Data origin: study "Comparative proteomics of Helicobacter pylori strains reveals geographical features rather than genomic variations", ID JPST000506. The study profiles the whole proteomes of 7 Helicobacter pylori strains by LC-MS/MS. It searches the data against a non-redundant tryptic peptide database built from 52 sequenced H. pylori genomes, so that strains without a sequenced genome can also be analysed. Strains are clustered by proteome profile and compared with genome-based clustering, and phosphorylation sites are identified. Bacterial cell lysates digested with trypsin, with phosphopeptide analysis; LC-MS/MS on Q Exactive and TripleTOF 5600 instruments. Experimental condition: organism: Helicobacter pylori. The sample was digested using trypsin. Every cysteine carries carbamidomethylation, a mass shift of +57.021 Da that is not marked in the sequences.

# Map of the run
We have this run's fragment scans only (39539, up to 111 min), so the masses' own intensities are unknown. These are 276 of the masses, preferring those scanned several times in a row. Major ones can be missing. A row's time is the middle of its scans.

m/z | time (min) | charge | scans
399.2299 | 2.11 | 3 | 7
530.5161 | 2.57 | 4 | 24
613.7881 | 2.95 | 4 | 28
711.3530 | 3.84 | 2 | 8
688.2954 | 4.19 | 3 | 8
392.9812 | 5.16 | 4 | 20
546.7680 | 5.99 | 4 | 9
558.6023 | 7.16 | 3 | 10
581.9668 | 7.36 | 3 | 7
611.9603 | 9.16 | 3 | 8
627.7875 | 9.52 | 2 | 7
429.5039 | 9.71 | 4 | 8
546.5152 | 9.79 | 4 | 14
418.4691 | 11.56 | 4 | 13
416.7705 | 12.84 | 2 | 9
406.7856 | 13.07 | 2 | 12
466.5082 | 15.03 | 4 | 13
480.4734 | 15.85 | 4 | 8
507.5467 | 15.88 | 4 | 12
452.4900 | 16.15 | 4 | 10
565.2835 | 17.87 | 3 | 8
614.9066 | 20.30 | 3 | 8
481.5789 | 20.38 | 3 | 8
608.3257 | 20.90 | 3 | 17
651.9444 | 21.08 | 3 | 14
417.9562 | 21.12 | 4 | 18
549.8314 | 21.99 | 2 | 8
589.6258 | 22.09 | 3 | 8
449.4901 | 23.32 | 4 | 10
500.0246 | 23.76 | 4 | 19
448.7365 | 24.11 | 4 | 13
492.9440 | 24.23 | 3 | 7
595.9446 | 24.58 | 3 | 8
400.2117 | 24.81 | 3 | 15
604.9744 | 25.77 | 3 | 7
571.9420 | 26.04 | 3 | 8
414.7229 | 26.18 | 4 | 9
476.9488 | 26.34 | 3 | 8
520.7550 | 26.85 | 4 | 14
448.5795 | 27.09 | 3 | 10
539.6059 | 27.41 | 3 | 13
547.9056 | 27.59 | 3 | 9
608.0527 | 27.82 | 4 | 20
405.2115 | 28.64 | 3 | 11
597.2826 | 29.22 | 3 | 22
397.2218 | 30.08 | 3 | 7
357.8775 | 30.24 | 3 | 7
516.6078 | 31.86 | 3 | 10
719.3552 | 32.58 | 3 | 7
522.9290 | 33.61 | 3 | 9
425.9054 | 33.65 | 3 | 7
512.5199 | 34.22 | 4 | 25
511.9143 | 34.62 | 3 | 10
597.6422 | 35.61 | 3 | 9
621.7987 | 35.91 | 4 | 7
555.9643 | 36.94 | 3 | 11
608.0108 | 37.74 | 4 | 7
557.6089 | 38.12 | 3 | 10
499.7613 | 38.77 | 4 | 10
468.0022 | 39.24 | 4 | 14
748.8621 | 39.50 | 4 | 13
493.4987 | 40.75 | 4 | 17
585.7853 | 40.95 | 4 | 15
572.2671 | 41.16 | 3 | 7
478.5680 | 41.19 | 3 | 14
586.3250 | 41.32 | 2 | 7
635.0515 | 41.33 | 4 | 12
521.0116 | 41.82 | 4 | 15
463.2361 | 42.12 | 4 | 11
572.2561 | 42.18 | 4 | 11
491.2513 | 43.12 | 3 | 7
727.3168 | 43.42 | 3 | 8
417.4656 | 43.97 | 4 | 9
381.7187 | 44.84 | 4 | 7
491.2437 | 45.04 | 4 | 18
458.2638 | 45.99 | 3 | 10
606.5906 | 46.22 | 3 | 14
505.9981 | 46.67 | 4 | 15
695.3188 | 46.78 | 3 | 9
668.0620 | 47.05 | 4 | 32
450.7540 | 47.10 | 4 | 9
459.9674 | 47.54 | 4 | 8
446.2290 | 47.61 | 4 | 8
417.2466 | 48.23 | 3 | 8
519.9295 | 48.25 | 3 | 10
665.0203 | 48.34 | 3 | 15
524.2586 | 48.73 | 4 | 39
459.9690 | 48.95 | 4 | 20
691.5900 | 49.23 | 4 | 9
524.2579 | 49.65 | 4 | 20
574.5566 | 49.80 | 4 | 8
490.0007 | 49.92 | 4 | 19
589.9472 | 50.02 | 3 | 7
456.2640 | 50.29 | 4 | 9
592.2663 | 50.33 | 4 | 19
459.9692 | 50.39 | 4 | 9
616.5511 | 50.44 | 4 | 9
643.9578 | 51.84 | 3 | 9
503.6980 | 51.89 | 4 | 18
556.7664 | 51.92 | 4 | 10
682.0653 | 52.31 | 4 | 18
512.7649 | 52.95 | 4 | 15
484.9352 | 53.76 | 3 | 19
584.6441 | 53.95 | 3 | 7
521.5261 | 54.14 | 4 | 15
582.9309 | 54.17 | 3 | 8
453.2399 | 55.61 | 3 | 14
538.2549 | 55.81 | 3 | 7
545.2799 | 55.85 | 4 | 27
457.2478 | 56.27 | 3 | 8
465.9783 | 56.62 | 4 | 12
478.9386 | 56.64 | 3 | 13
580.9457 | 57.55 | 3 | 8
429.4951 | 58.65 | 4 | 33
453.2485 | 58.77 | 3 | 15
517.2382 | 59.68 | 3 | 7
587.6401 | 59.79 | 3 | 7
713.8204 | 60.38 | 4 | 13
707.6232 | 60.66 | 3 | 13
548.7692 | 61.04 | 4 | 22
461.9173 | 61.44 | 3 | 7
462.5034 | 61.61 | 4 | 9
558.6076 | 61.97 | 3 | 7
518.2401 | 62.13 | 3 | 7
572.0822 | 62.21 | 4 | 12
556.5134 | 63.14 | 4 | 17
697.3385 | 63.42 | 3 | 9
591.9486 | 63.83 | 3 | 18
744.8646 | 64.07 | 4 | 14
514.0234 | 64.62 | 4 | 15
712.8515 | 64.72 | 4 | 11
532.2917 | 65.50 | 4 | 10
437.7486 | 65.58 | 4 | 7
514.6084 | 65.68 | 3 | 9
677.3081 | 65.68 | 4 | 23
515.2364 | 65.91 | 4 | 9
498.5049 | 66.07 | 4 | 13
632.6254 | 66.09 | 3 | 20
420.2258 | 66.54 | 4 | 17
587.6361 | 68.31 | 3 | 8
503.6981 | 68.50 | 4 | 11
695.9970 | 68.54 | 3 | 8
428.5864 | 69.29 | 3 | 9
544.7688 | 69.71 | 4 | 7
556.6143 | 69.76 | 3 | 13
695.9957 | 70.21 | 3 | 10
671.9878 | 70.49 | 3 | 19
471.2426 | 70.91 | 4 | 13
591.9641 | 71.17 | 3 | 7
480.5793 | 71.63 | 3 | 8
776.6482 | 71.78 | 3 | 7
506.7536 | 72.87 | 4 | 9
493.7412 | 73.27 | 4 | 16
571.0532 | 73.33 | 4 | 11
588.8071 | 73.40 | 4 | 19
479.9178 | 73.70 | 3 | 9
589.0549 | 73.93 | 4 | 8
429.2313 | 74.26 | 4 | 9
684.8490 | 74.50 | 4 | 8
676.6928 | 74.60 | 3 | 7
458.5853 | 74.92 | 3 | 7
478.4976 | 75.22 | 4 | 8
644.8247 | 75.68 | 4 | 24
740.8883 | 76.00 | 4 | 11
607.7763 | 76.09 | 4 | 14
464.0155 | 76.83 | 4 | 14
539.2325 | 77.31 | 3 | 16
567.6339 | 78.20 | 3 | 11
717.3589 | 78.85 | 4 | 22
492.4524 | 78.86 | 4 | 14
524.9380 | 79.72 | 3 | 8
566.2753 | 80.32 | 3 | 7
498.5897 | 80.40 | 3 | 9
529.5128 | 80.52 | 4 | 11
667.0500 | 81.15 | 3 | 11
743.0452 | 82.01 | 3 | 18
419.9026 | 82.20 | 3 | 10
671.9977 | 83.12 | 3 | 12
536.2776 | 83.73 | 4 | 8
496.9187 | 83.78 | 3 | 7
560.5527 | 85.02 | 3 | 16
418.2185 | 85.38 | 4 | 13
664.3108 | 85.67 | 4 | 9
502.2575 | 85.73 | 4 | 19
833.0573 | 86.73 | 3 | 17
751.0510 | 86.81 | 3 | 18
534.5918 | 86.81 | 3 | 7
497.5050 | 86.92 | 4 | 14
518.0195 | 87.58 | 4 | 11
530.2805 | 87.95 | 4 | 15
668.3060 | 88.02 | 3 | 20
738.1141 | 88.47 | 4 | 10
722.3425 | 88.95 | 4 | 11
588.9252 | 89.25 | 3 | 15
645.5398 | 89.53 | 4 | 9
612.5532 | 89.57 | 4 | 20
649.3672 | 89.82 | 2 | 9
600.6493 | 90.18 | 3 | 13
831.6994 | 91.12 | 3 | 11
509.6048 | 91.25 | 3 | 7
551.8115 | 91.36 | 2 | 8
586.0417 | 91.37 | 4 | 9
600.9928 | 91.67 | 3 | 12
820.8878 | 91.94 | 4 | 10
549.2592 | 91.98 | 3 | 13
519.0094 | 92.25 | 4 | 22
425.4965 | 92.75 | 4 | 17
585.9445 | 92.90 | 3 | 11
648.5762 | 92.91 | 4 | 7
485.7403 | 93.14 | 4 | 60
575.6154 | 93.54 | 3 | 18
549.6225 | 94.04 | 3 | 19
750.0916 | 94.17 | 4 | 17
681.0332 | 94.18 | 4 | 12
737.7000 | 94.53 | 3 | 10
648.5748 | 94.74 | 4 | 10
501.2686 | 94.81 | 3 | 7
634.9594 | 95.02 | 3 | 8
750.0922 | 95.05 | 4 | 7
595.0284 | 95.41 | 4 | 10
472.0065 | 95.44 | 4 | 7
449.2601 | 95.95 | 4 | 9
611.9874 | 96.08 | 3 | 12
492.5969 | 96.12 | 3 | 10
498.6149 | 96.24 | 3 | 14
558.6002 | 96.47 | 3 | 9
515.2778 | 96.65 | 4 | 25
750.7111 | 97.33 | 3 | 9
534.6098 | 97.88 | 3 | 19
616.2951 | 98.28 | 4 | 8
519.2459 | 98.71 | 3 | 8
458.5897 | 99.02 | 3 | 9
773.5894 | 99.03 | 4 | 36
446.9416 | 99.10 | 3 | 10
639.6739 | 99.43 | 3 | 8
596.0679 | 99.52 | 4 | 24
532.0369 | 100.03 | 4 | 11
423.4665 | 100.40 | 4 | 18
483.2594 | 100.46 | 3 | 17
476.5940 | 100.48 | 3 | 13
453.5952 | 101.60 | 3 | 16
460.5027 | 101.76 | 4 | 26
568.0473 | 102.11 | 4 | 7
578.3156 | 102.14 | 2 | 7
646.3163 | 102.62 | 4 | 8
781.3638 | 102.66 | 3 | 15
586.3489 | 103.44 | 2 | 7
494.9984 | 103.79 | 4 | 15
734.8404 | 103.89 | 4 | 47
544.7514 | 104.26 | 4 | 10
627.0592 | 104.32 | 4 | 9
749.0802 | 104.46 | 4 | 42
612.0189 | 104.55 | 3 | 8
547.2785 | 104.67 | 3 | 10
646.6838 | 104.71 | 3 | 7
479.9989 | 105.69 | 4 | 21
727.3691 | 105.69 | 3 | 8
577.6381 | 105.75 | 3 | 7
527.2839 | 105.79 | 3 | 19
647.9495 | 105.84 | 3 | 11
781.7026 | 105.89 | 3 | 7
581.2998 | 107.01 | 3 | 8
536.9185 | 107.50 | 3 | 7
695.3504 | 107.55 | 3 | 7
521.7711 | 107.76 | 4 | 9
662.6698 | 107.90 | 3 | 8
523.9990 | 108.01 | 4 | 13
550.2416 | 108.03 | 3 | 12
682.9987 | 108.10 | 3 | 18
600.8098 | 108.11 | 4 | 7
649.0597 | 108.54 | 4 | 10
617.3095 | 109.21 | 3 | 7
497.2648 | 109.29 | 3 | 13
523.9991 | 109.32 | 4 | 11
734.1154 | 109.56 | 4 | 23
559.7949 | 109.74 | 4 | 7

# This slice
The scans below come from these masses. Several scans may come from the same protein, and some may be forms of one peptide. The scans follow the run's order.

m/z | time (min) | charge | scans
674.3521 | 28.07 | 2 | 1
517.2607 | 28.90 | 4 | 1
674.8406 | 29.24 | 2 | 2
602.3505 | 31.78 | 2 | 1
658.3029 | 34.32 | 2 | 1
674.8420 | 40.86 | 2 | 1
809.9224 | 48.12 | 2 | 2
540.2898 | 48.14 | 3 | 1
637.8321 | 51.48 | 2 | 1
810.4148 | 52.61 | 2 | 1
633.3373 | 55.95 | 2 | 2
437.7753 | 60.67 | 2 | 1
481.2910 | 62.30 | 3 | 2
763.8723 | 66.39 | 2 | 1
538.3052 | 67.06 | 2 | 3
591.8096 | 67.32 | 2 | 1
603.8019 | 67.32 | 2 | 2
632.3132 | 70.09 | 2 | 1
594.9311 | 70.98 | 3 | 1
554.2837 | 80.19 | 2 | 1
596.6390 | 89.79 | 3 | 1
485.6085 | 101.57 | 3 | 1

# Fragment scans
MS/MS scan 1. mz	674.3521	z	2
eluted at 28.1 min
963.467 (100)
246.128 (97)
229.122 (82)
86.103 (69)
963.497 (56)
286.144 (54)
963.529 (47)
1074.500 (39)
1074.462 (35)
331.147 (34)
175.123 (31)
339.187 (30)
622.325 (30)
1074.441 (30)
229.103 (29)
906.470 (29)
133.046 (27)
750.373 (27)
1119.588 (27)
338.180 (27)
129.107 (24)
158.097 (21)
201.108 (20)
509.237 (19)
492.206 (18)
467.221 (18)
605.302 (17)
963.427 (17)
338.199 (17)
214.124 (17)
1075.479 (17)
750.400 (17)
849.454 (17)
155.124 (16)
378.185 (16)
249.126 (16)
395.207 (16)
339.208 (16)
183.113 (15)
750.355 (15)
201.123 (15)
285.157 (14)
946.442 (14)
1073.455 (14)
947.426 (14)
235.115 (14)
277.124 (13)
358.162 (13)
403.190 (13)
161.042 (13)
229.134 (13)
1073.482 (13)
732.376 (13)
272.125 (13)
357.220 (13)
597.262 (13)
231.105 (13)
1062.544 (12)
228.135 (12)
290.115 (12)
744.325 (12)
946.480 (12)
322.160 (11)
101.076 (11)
Putative peptide: IDGVGGVQLNGYR
Reliability: 99%
Annotated peaks: 158.097 is y1-NH3, 175.123 is y1, 201.123 is a2, 229.122 is b2, 272.125 is DGV internal, 285.157 is GVQ internal, 286.144 is b3, 338.180 is y2, 378.185 is y3-NH3, 395.207 is y3, 492.206 is y4-NH3, 509.237 is y4, 605.302 is y5-NH3, 622.325 is y5, 750.400 is y6, 849.454 is y7, 906.470 is y8, 946.480 is y9-NH3, 963.497 is y9, 1062.544 is y10, 1119.588 is y11

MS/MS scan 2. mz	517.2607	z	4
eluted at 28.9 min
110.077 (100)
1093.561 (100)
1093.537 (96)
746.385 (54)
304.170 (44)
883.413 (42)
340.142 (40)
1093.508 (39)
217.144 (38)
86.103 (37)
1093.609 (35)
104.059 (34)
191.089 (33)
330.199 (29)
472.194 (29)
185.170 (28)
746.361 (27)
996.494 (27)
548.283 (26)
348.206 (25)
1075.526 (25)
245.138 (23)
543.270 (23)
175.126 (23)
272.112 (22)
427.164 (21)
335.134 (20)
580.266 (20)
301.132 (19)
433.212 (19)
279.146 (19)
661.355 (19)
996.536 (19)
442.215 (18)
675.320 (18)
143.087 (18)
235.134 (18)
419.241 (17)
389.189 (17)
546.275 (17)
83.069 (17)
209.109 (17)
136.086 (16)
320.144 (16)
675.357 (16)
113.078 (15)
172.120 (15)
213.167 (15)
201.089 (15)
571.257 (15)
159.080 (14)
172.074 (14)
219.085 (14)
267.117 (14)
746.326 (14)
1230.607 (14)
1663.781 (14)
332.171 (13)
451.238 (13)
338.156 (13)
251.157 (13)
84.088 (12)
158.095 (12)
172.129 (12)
Putative peptide: ASMLVNGYHPLHAELEER
Reliability: 99%
Annotated peaks: 158.095 is y1-NH3, 159.080 is b2, 272.112 is b3-H2O, 304.170 is y2, 335.134 is NGY internal, 338.156 is y5^2, 419.241 is PLHA internal, 433.212 is y3, 442.215 is y7^2, 472.194 is NGYH internal, 546.275 is y4, 548.283 is PLHAE internal, 661.355 is PLHAEL internal, 675.320 is y5, 746.361 is y6, 883.413 is y7, 996.494 is y8, 1075.526 is y9-H2O, 1093.561 is y9, 1230.607 is y10, 1663.781 is y14

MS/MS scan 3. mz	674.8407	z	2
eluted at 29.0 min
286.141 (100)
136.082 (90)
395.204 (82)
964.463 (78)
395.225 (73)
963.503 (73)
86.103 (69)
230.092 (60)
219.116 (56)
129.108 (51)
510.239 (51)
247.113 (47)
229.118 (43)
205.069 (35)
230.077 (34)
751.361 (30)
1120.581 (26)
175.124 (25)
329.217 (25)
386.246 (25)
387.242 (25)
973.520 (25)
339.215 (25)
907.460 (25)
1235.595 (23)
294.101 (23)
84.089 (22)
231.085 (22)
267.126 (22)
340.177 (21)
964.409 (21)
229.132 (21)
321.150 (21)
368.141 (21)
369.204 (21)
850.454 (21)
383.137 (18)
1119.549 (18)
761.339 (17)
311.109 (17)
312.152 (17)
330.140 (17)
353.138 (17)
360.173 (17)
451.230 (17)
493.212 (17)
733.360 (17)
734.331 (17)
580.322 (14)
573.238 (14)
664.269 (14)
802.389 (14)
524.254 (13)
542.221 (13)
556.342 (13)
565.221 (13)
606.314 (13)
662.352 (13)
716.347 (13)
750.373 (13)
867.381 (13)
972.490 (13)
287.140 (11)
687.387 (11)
Relative to scan 1, this peptide measures about 0.98 Da heavier. Shared peaks include scan 1's b2, b3, y1 and y3. Moved by the same mass: scan 1's y6 to 751.361, y8 to 907.460, y9 to 964.463, y11 to 1120.581.
Putative peptide: IDGVGGVQLN(+0.98)GYR
Reliability: 99%
Annotated peaks: 175.124 is y1, 229.118 is b2, 286.141 is b3, 287.140 is b3 M+1, 321.150 is y2-NH3, 395.204 is y3, 493.212 is y4-NH3, 510.239 is y4, 580.322 is b7-H2O, 734.331 is y6-NH3, 751.361 is y6, 850.454 is y7, 907.460 is y8, 964.463 is y9, 1120.581 is y11, 1235.595 is y12

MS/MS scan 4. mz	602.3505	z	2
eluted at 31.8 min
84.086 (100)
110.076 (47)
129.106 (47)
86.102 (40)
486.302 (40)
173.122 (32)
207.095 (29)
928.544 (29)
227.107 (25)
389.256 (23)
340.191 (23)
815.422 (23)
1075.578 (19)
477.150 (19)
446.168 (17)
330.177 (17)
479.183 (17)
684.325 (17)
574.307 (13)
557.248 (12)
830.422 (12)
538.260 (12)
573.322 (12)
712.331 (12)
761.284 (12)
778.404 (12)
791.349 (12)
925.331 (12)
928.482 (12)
Putative peptide: KFLLESPELK
Reliability: 99%
Annotated peaks: 340.191 is PEL internal, 389.256 is b3, 486.302 is y4, 573.322 is y5, 815.422 is y7, 928.544 is y8, 1075.578 is y9

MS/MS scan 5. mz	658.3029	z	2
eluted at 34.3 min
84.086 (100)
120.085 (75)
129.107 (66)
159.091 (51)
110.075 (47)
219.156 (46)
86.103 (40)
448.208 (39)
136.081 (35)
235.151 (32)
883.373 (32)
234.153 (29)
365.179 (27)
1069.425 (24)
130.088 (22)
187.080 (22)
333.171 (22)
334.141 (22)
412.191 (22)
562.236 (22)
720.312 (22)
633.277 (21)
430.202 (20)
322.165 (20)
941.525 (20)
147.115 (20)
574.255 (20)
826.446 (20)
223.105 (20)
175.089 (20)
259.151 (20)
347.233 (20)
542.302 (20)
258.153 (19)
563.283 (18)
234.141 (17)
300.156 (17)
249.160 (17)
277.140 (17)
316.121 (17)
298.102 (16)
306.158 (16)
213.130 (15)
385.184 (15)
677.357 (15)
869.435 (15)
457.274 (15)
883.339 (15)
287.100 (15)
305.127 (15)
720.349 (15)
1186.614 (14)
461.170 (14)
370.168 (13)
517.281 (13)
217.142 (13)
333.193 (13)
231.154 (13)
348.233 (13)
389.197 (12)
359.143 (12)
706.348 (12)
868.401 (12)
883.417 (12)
Putative peptide: VFWYSANDGEK
Reliability: 99%
Annotated peaks: 130.088 is y1-NH3, 147.115 is y1, 159.091 is imm. W, 219.156 is a2, 258.153 is y2-H2O, 287.100 is NDG internal, 333.171 is y3, 430.202 is y4-H2O, 448.208 is y4, 562.236 is y5, 633.277 is y6, 720.312 is y7, 868.401 is b7, 883.373 is y8, 1069.425 is y9

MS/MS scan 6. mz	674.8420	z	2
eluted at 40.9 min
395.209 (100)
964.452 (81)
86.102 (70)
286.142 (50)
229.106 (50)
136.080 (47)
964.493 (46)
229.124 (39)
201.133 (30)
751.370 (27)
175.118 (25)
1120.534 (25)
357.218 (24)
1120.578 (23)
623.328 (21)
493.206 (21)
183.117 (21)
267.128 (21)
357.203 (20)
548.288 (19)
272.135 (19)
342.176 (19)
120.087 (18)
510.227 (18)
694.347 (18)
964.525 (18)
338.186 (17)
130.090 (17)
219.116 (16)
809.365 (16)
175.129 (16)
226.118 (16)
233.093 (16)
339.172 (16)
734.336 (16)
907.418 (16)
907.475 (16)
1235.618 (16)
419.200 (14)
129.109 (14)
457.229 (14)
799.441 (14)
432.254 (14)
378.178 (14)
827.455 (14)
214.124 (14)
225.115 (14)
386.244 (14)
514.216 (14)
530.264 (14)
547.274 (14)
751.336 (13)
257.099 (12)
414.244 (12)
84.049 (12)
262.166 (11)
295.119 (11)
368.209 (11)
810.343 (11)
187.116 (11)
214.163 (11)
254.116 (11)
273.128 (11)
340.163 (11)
The same precursor as scan 3, but 12 min later. Shared peaks include scan 3's b3, y1, y3, y4, y6, y8, y11 and y12.
Putative peptide: IDGVGGVQLN(+0.98)GYR
Reliability: 99%
Annotated peaks: 175.118 is y1, 201.133 is a2, 214.124 is GVG internal, 229.124 is b2, 286.142 is b3, 338.186 is y2, 342.176 is GGVQ internal, 378.178 is y3-NH3, 395.209 is y3, 493.206 is y4-NH3, 510.227 is y4, 623.328 is y5, 734.336 is y6-NH3, 751.370 is y6, 907.475 is y8, 964.493 is y9, 1120.578 is y11, 1235.618 is y12

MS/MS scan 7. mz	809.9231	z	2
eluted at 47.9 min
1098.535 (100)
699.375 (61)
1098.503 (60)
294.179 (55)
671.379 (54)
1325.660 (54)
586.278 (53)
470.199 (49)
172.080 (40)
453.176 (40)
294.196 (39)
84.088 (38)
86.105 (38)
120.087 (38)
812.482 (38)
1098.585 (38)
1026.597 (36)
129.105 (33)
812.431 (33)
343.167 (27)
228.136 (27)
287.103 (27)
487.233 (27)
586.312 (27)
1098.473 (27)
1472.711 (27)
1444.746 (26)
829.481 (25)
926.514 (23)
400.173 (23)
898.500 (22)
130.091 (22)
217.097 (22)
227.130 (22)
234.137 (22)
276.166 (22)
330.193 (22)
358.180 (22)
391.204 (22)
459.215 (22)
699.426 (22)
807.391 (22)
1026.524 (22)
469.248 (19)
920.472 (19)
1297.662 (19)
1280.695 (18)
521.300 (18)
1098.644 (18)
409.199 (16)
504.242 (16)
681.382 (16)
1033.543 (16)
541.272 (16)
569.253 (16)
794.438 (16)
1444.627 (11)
Putative peptide: SRNEVLLNGDINFK
Reliability: 99%
Annotated peaks: 130.091 is y1-NH3, 228.136 is LN internal, 276.166 is y2-H2O, 294.179 is y2, 330.193 is a3, 358.180 is b3, 391.204 is y3-NH3, 400.173 is LNGD internal, 470.199 is b4-NH3, 487.233 is b4, 521.300 is y4, 541.272 is b10-NH3^2, 569.253 is b5-NH3, 586.278 is b5, 671.379 is a6, 681.382 is b6-H2O, 699.375 is b6, 794.438 is b7-H2O, 807.391 is y7, 812.482 is b7, 898.500 is a8, 920.472 is y8, 926.514 is b8, 1033.543 is y9, 1098.535 is b10, 1297.662 is a12, 1325.660 is b12, 1444.746 is a13, 1472.711 is b13

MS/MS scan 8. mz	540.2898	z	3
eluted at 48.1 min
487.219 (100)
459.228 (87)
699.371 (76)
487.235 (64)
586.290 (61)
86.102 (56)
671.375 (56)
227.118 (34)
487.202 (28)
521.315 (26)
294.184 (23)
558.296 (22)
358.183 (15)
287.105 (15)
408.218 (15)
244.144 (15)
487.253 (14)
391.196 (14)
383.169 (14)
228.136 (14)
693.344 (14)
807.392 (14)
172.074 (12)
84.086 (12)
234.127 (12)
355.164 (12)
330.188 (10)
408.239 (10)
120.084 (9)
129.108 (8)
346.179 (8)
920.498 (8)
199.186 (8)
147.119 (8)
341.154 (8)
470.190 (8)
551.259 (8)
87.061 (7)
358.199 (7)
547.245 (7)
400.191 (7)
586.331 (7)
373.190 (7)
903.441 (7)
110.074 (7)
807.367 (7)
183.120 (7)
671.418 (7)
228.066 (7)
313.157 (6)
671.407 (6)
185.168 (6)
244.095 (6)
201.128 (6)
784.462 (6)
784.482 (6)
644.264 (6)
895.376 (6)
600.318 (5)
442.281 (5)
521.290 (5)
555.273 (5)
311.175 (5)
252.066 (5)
Same neutral mass as scan 7, in a different charge state and at about the same time. Recurring here: that scan's b3, b5, b6, y2 and y7.
Putative peptide: SRNEVLLNGDINFK
Reliability: 99%
Annotated peaks: 172.074 is NG internal, 227.118 is b2-NH3, 228.136 is LN internal, 244.095 is NE internal, 244.144 is b2, 294.184 is y2, 330.188 is a3, 341.154 is b3-NH3, 358.183 is b3, 391.196 is y3-NH3, 400.191 is RNE internal, 408.218 is y3, 459.228 is a4, 470.190 is b4-NH3, 487.219 is b4, 521.315 is y4, 558.296 is y10-NH3^2, 586.290 is b5, 671.375 is a6, 693.344 is y6, 699.371 is b6, 807.392 is y7, 903.441 is y8-NH3, 920.498 is y8

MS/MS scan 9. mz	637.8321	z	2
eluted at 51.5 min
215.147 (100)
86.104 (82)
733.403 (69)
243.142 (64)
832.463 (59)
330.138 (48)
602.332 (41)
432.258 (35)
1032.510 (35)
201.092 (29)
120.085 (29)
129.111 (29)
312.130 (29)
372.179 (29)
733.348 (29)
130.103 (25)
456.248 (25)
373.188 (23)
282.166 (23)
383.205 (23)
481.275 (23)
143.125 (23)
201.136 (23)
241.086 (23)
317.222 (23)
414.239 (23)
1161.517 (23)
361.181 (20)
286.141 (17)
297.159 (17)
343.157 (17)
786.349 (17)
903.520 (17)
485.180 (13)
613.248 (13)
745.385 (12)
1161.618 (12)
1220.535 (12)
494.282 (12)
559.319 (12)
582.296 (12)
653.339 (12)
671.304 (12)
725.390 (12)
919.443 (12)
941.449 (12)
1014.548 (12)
Putative peptide: IEEAVMGIDGIK
Reliability: 99%
Annotated peaks: 201.092 is EA internal, 215.147 is a2, 243.142 is b2, 286.141 is GID internal, 317.222 is y3, 330.138 is EEA internal, 372.179 is b3, 414.239 is y4-H2O, 432.258 is y4, 602.332 is y6, 733.403 is y7, 832.463 is y8, 903.520 is y9, 1014.548 is y10-H2O, 1032.510 is y10, 1161.618 is y11

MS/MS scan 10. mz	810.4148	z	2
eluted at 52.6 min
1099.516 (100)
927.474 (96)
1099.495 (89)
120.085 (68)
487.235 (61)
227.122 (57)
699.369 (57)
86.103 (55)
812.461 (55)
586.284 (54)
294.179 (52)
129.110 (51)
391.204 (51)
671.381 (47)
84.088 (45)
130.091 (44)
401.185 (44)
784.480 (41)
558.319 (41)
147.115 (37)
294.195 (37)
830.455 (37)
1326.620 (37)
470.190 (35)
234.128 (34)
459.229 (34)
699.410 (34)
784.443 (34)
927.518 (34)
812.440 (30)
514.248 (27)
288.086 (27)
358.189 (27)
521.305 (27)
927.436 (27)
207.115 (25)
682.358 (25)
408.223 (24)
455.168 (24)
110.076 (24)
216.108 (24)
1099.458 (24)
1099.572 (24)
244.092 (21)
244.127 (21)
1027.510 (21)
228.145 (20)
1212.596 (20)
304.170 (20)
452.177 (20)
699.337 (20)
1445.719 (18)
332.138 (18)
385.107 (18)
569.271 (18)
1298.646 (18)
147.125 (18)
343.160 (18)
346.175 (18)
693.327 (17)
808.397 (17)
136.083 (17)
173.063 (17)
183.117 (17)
Compared with scan 8, the neutral mass is about 0.97 Da heavier. Recurring here: scan 8's b3, b5, b6, y2, y3 and y4.
Putative peptide: SRNEVLLN(+0.98)GDINFK
Reliability: 99%
Annotated peaks: 129.110 is imm. R, 130.091 is y1-NH3, 147.115 is y1, 227.122 is b2-NH3, 244.092 is NE internal, 294.179 is y2, 343.160 is NEV internal, 358.189 is b3, 391.204 is y3-NH3, 408.223 is y3, 459.229 is a4, 470.190 is b4-NH3, 487.235 is b4, 521.305 is y4, 558.319 is y10-H2O^2, 569.271 is b5-NH3, 586.284 is b5, 671.381 is a6, 682.358 is b6-NH3, 693.327 is y6, 699.369 is b6, 808.397 is y7, 812.461 is b7, 927.474 is b8, 1099.516 is b10, 1212.596 is b11, 1298.646 is a12, 1326.620 is b12

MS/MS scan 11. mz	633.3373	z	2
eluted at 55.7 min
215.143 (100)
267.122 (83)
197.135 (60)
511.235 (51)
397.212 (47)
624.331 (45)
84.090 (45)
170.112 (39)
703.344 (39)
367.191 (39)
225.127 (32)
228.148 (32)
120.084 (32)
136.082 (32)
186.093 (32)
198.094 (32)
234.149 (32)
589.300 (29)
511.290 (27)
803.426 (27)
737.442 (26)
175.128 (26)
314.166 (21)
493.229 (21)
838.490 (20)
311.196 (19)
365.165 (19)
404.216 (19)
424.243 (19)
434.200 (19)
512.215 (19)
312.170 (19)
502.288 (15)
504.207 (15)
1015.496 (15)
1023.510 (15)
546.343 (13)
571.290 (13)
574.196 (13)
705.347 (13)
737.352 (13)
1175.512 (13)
Putative peptide: ELANTLLNYSK
Reliability: 99%
Annotated peaks: 215.143 is a2, 225.127 is b2-H2O, 234.149 is y2, 314.166 is b3, 397.212 is y3, 493.229 is y4-H2O, 511.235 is y4, 512.215 is b5-NH3, 624.331 is y5, 737.442 is y6, 838.490 is y7, 1015.496 is b9-NH3, 1023.510 is y9

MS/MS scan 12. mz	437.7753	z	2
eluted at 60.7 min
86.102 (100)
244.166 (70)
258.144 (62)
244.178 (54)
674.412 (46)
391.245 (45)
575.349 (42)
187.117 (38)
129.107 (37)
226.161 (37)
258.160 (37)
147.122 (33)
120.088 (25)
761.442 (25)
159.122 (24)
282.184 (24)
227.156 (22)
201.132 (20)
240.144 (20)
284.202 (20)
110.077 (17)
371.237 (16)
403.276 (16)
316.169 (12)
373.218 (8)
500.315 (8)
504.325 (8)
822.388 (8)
Putative peptide: LSVALFPK
Reliability: 99%
Annotated peaks: 244.166 is y2, 258.144 is SVA internal, 282.184 is b3-H2O, 284.202 is VAL internal, 371.237 is b4, 373.218 is y3-H2O, 391.245 is y3, 504.325 is y4, 575.349 is y5, 674.412 is y6, 761.442 is y7

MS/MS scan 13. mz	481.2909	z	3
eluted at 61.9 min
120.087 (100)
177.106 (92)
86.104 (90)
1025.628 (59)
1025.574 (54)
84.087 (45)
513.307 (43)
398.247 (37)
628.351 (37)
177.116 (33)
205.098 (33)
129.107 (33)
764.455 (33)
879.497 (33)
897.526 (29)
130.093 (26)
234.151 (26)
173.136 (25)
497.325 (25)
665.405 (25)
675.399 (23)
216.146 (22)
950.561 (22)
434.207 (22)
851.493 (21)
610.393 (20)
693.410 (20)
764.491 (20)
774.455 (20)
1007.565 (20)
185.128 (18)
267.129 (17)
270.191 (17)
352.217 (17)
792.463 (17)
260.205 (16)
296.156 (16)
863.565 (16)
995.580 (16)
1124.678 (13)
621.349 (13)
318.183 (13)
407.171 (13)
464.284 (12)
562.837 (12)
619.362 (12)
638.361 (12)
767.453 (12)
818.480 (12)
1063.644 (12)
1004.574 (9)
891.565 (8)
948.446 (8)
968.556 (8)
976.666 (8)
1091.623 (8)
Putative peptide: GFLVGAIRPPTVSK
Reliability: 99%
Annotated peaks: 177.106 is a2, 205.098 is b2, 234.151 is y2, 296.156 is PPT internal, 318.183 is b3, 398.247 is GAIR internal, 513.307 is y10^2, 562.837 is y11^2, 610.393 is y12-H2O^2, 619.362 is y12^2, 628.351 is y6, 767.453 is y7-NH3, 897.526 is y8, 950.561 is y9-H2O, 968.556 is y9, 1007.565 is y10-H2O, 1025.628 is y10, 1091.623 is b11-H2O, 1124.678 is y11

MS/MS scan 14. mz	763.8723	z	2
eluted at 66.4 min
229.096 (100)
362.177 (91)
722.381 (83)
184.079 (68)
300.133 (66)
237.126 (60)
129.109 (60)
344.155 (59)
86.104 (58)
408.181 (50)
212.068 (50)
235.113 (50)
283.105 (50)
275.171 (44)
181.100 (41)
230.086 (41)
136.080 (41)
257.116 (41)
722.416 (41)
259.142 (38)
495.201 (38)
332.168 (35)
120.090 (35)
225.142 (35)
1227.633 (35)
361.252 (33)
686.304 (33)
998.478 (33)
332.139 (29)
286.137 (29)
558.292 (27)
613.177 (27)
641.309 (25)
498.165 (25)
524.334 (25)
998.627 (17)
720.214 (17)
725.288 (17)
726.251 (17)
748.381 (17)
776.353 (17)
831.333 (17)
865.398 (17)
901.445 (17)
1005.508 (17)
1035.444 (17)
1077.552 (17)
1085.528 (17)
Putative peptide: NNAYDNLPTYLTK
Reliability: 90%
Annotated peaks: 136.080 is imm. Y, 212.068 is b2-NH3, 229.096 is b2, 283.105 is b3-NH3, 300.133 is b3, 361.252 is y3, 362.177 is PTY internal, 722.416 is y6, 1227.633 is y10

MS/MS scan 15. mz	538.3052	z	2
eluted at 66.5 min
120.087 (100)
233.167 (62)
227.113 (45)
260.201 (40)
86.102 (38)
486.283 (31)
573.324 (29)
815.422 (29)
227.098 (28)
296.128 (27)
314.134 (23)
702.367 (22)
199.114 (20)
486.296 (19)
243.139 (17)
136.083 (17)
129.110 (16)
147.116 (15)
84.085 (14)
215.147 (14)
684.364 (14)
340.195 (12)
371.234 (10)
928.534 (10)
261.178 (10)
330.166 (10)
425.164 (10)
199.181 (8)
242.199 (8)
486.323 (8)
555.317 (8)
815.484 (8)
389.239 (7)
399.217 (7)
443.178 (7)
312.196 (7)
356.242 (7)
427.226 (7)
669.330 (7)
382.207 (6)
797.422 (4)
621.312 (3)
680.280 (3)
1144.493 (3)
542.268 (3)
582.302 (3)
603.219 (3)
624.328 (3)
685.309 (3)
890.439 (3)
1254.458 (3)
Against scan 4, the neutral mass is about 128.09 Da lighter. Shared peaks include that scan's y4, y5 and y8.
Putative peptide: FLLESPELK
Reliability: 99%
Annotated peaks: 147.116 is y1, 233.167 is a2, 260.201 is y2, 296.128 is ESP-H2O internal, 314.134 is ESP internal, 330.166 is LES internal, 356.242 is b3-H2O, 371.234 is y3-H2O, 389.239 is y3, 399.217 is y7-H2O^2, 443.178 is ESPE internal, 486.296 is y4, 555.317 is y5-H2O, 573.324 is y5, 684.364 is y6-H2O, 702.367 is y6, 797.422 is y7-H2O, 928.534 is y8

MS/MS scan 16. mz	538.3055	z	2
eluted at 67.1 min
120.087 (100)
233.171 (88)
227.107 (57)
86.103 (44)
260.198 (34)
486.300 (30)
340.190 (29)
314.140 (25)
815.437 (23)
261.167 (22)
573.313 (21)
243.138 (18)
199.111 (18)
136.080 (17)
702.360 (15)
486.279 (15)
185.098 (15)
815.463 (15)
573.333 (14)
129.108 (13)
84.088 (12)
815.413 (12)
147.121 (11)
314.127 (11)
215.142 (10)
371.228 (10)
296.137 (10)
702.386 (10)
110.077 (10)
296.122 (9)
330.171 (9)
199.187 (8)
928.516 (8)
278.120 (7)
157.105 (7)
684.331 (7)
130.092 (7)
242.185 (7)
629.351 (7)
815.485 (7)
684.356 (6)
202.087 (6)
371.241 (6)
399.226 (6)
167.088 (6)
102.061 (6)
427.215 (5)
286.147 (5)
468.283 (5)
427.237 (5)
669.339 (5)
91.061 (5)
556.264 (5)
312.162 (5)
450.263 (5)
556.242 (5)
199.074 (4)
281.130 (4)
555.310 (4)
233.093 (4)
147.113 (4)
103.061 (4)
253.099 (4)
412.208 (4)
Same precursor as scan 15. Shared peaks include scan 15's y1, y2, y4, y5, y6 and y8.
Putative peptide: FLLESPELK
Reliability: 99%
Annotated peaks: 120.087 is a1, 130.092 is y1-NH3, 147.113 is y1, 233.171 is a2, 242.185 is y2-H2O, 260.198 is y2, 261.167 is b2, 296.122 is ESP-H2O internal, 312.162 is LES-H2O internal, 314.140 is ESP internal, 330.171 is LES internal, 340.190 is PEL internal, 371.228 is y3-H2O, 399.226 is y7-H2O^2, 468.283 is y4-H2O, 486.300 is y4, 555.310 is y5-H2O, 573.333 is y5, 669.339 is b6-H2O, 684.356 is y6-H2O, 702.360 is y6, 815.463 is y7, 928.516 is y8

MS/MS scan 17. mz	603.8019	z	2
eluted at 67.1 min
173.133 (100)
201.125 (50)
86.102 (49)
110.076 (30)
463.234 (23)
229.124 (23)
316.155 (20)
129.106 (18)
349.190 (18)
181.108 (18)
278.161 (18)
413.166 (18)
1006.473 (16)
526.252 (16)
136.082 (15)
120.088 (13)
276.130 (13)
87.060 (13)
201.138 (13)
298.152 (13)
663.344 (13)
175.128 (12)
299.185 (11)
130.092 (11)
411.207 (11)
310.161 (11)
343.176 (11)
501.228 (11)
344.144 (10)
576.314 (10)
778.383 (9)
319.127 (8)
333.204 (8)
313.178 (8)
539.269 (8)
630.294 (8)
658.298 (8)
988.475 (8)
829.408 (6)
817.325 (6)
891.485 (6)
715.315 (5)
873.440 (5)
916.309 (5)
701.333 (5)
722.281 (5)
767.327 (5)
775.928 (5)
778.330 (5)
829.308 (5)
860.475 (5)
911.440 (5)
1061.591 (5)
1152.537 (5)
Putative peptide: SLDIDSLNAMK
Reliability: 99%
Annotated peaks: 129.106 is y1-H2O, 173.133 is a2, 201.125 is b2, 229.124 is LD internal, 278.161 is y2, 298.152 is b3-H2O, 316.155 is b3, 344.144 is DID internal, 349.190 is y3, 463.234 is y4, 526.252 is b5-H2O, 576.314 is y5, 663.344 is y6, 778.383 is y7, 873.440 is y8-H2O, 891.485 is y8, 911.440 is b9-H2O, 988.475 is y9-H2O, 1006.473 is y9

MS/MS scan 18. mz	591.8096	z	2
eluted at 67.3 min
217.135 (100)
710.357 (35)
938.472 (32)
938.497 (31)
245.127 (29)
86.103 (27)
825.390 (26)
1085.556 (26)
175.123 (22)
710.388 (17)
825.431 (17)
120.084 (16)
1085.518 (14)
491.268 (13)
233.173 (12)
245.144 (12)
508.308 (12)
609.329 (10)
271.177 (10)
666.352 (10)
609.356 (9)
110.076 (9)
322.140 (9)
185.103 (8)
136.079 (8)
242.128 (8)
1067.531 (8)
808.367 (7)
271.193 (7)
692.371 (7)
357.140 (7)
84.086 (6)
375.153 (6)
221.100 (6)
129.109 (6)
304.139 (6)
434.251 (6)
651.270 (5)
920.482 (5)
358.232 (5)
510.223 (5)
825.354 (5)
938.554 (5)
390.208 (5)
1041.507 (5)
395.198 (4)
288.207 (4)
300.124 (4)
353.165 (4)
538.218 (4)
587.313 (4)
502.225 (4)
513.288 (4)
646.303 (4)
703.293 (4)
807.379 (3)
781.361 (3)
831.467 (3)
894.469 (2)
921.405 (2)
Putative peptide: PFLDTTGYIR
Reliability: 99%
Annotated peaks: 136.079 is imm. Y, 175.123 is y1, 217.135 is a2, 245.127 is b2, 271.177 is y2-NH3, 288.207 is y2, 322.140 is TGY internal, 375.153 is DTTG internal, 434.251 is y3-NH3, 491.268 is y4-NH3, 609.329 is y5, 692.371 is y6-H2O, 710.388 is y6, 807.379 is y7-H2O, 808.367 is y7-NH3, 825.390 is y7, 920.482 is y8-H2O, 938.497 is y8, 1067.531 is y9-H2O, 1085.556 is y9

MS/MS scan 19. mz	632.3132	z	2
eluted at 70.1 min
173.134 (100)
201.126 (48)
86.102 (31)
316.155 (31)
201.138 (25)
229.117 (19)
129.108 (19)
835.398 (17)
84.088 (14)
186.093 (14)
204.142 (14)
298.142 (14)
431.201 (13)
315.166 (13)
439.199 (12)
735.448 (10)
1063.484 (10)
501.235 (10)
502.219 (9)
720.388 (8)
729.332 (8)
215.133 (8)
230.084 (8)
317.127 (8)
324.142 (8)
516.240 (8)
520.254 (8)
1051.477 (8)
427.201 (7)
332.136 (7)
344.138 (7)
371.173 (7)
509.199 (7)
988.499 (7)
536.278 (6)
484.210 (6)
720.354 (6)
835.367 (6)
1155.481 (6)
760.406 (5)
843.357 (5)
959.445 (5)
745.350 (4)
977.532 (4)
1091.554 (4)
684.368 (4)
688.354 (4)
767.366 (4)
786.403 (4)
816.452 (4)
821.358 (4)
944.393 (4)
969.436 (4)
Relative to scan 17, this peptide measures about 57.02 Da heavier. Recurring here: scan 17's b2 and b3. Moved by the same mass: scan 17's y4 to 520.254 (y5 here), y7 to 835.398 (y8 here), y9 to 1063.484 (y10 here).
Putative peptide: SLDIDSLNAMKG
Reliability: 99%
Annotated peaks: 173.134 is a2, 201.126 is b2, 204.142 is y2, 298.142 is b3-H2O, 315.166 is SLN internal, 316.155 is b3, 317.127 is NAM internal, 520.254 is y5, 720.388 is y7, 835.398 is y8, 1063.484 is y10

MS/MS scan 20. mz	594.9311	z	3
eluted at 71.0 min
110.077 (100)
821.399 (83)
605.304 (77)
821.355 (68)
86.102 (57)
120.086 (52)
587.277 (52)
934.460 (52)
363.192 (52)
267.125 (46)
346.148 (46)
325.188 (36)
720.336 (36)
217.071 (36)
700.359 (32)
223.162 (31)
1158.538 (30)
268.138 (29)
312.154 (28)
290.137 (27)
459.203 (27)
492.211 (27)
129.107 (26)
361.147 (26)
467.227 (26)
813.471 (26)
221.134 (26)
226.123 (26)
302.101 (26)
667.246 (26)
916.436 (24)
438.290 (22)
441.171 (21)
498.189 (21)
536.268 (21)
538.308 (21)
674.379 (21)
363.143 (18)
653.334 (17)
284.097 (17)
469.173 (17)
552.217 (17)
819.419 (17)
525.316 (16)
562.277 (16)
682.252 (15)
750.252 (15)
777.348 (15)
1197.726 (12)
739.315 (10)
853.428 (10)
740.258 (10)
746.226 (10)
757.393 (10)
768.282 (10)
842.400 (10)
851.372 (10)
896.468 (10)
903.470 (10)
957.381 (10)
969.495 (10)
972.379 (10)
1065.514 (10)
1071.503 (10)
Putative peptide: M(+15.99)NTDFSHITDIEGMR
Reliability: 99%
Annotated peaks: 346.148 is y3-NH3, 363.143 is b3, 363.192 is y3, 459.203 is TDIE internal, 467.227 is HITD internal, 492.211 is y4, 536.268 is y9^2, 587.277 is y5-H2O, 605.304 is y5, 653.334 is y11^2, 720.336 is y6, 739.315 is b13^2, 821.399 is y7, 916.436 is y8-H2O, 934.460 is y8, 1071.503 is y9, 1158.538 is y10

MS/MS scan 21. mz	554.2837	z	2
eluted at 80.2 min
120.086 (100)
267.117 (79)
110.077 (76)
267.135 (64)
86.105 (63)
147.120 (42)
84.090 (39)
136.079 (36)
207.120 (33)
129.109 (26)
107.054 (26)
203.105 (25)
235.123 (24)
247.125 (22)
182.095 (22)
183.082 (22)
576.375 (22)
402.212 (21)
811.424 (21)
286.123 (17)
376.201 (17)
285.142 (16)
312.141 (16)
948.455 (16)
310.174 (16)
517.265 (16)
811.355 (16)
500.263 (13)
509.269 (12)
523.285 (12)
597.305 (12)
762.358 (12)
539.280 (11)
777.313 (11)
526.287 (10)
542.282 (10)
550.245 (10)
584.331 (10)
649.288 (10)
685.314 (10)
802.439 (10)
Putative peptide: no peptide assigned

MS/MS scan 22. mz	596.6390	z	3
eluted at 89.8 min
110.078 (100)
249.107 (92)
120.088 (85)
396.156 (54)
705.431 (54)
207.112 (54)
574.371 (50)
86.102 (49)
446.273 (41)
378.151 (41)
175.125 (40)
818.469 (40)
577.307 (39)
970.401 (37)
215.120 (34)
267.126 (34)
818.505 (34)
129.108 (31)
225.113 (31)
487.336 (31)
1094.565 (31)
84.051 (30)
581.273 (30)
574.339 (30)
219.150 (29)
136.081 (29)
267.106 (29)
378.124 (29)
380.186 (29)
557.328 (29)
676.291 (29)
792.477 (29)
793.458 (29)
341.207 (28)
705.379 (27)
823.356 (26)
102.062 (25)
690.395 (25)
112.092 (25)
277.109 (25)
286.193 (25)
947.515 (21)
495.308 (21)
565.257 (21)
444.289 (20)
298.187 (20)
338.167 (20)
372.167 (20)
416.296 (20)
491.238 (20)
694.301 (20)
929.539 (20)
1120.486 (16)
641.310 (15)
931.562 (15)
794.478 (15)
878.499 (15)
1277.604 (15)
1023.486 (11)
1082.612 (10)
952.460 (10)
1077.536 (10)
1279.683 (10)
Putative peptide: EHELGQFELMSALRK
Reliability: 99%
Annotated peaks: 249.107 is b2-H2O, 267.106 is b2, 286.193 is y2-NH3, 378.151 is b3-H2O, 380.186 is HEL internal, 396.156 is b3, 416.296 is y3, 487.336 is y4, 491.238 is b4-H2O, 557.328 is y5-NH3, 574.371 is y5, 676.291 is b6-H2O, 694.301 is b6, 705.431 is y6, 818.505 is y7, 823.356 is b7-H2O, 929.539 is y8-H2O, 947.515 is y8, 970.401 is b8, 1077.536 is y9-NH3, 1094.565 is y9, 1279.683 is y11

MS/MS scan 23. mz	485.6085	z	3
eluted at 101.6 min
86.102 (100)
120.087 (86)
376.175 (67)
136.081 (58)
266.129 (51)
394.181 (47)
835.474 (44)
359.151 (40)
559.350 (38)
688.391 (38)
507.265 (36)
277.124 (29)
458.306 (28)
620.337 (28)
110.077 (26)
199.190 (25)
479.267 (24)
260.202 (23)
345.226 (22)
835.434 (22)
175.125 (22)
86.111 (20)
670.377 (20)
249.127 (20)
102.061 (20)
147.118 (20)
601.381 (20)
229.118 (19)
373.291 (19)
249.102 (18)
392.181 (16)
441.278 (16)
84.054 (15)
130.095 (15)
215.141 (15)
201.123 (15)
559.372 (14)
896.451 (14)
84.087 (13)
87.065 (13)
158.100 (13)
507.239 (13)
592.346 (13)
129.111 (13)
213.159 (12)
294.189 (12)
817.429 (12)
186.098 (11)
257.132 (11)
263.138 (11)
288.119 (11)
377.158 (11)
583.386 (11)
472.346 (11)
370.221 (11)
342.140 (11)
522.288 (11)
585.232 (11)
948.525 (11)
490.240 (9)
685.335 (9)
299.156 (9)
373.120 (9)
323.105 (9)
Putative peptide: HQQIIFETLGIR
Reliability: 99%
Annotated peaks: 129.111 is imm. R, 175.125 is y1, 249.102 is b2-NH3, 266.129 is b2, 345.226 is y3, 376.175 is b3-H2O, 377.158 is b3-NH3, 394.181 is b3, 441.278 is y4-NH3, 458.306 is y4, 479.267 is a4, 490.240 is b4-NH3, 507.265 is b4, 559.350 is y5, 592.346 is a5, 620.337 is b5, 670.377 is y6-H2O, 688.391 is y6, 817.429 is y7-H2O, 835.474 is y7, 896.451 is b7, 948.525 is y8

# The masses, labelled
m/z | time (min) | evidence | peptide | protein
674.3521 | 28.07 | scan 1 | IDGVGGVQLNGYR | a variant or close relative of Acriflavin resistance protein (A0A2A6XGJ0)
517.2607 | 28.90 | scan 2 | ASMLVNGYHPLHAELEER | HP_0598 (or a close relative)
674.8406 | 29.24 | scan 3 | IDGVGGVQLN(+0.98)GYR | a variant or close relative of Acriflavin resistance protein (A0A2A6XGJ0)
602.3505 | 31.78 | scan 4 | KFLLESPELK | Acriflavin resistance protein (A0A2A6XGJ0)
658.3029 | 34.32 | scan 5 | VFWYSANDGEK | eptA
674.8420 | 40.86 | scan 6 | IDGVGGVQLN(+0.98)GYR | a variant or close relative of Acriflavin resistance protein (A0A2A6XGJ0)
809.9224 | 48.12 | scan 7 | SRNEVLLNGDINFK | infC
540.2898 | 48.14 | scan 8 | SRNEVLLNGDINFK | infC
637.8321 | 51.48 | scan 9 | IEEAVMGIDGIK | Acriflavin resistance protein (A0A2A6XGJ0)
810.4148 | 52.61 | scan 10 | SRNEVLLN(+0.98)GDINFK | infC
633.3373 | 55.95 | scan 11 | ELANTLLNYSK | HP_0598
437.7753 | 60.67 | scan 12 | LSVALFPK | Acriflavin resistance protein (A0A2A6XGJ0)
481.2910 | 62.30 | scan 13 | GFLVGAIRPPTVSK | HP_0598 (or a close relative)
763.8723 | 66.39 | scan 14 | NNAYDNLPTYLTK | a variant or close relative of eptA
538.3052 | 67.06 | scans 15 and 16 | FLLESPELK | Acriflavin resistance protein (A0A2A6XGJ0)
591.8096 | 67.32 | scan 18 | PFLDTTGYIR | Acriflavin resistance protein (A0A2A6XGJ0)
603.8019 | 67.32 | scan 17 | SLDIDSLNAMK | nuoK
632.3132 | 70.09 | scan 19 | SLDIDSLNAMKG | nuoK
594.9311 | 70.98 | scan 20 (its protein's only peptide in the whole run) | M(+15.99)NTDFSHITDIEGMR | Phosphoribosyltransferase (A0A1A9HC02) (rests on one peptide)
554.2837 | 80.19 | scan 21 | no label | -
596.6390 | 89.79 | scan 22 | EHELGQFELMSALRK | a variant or close relative of Acriflavin resistance protein (A0A2A6XGJ0)
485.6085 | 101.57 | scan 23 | HQQIIFETLGIR | HP_0598

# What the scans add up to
- Scans 1, 3, 4, 6, 9, 12, 15, 16, 18 and 22: 7 peptides of Acriflavin resistance protein (BB413_05725, A0A2A6XGJ0) or of its close relatives.
- Scans 2, 11, 13 and 23: 4 peptides of 8-amino-7-oxononanoate synthase (HP_0598, O25320). These scans cover residues 60-77, 286-297, 324-337 and 355-365 of its 373 residues. 2 of the peptides could also come from a close relative.
- Scans 5 and 14: 2 peptides of Phosphoethanolamine transferase EptA (eptA, O24867) or of its close relatives.
- Scans 17 and 19: 2 peptides of NADH-quinone oxidoreductase subunit K (nuoK, O25860). These scans cover residues 89-100 of its 100 residues.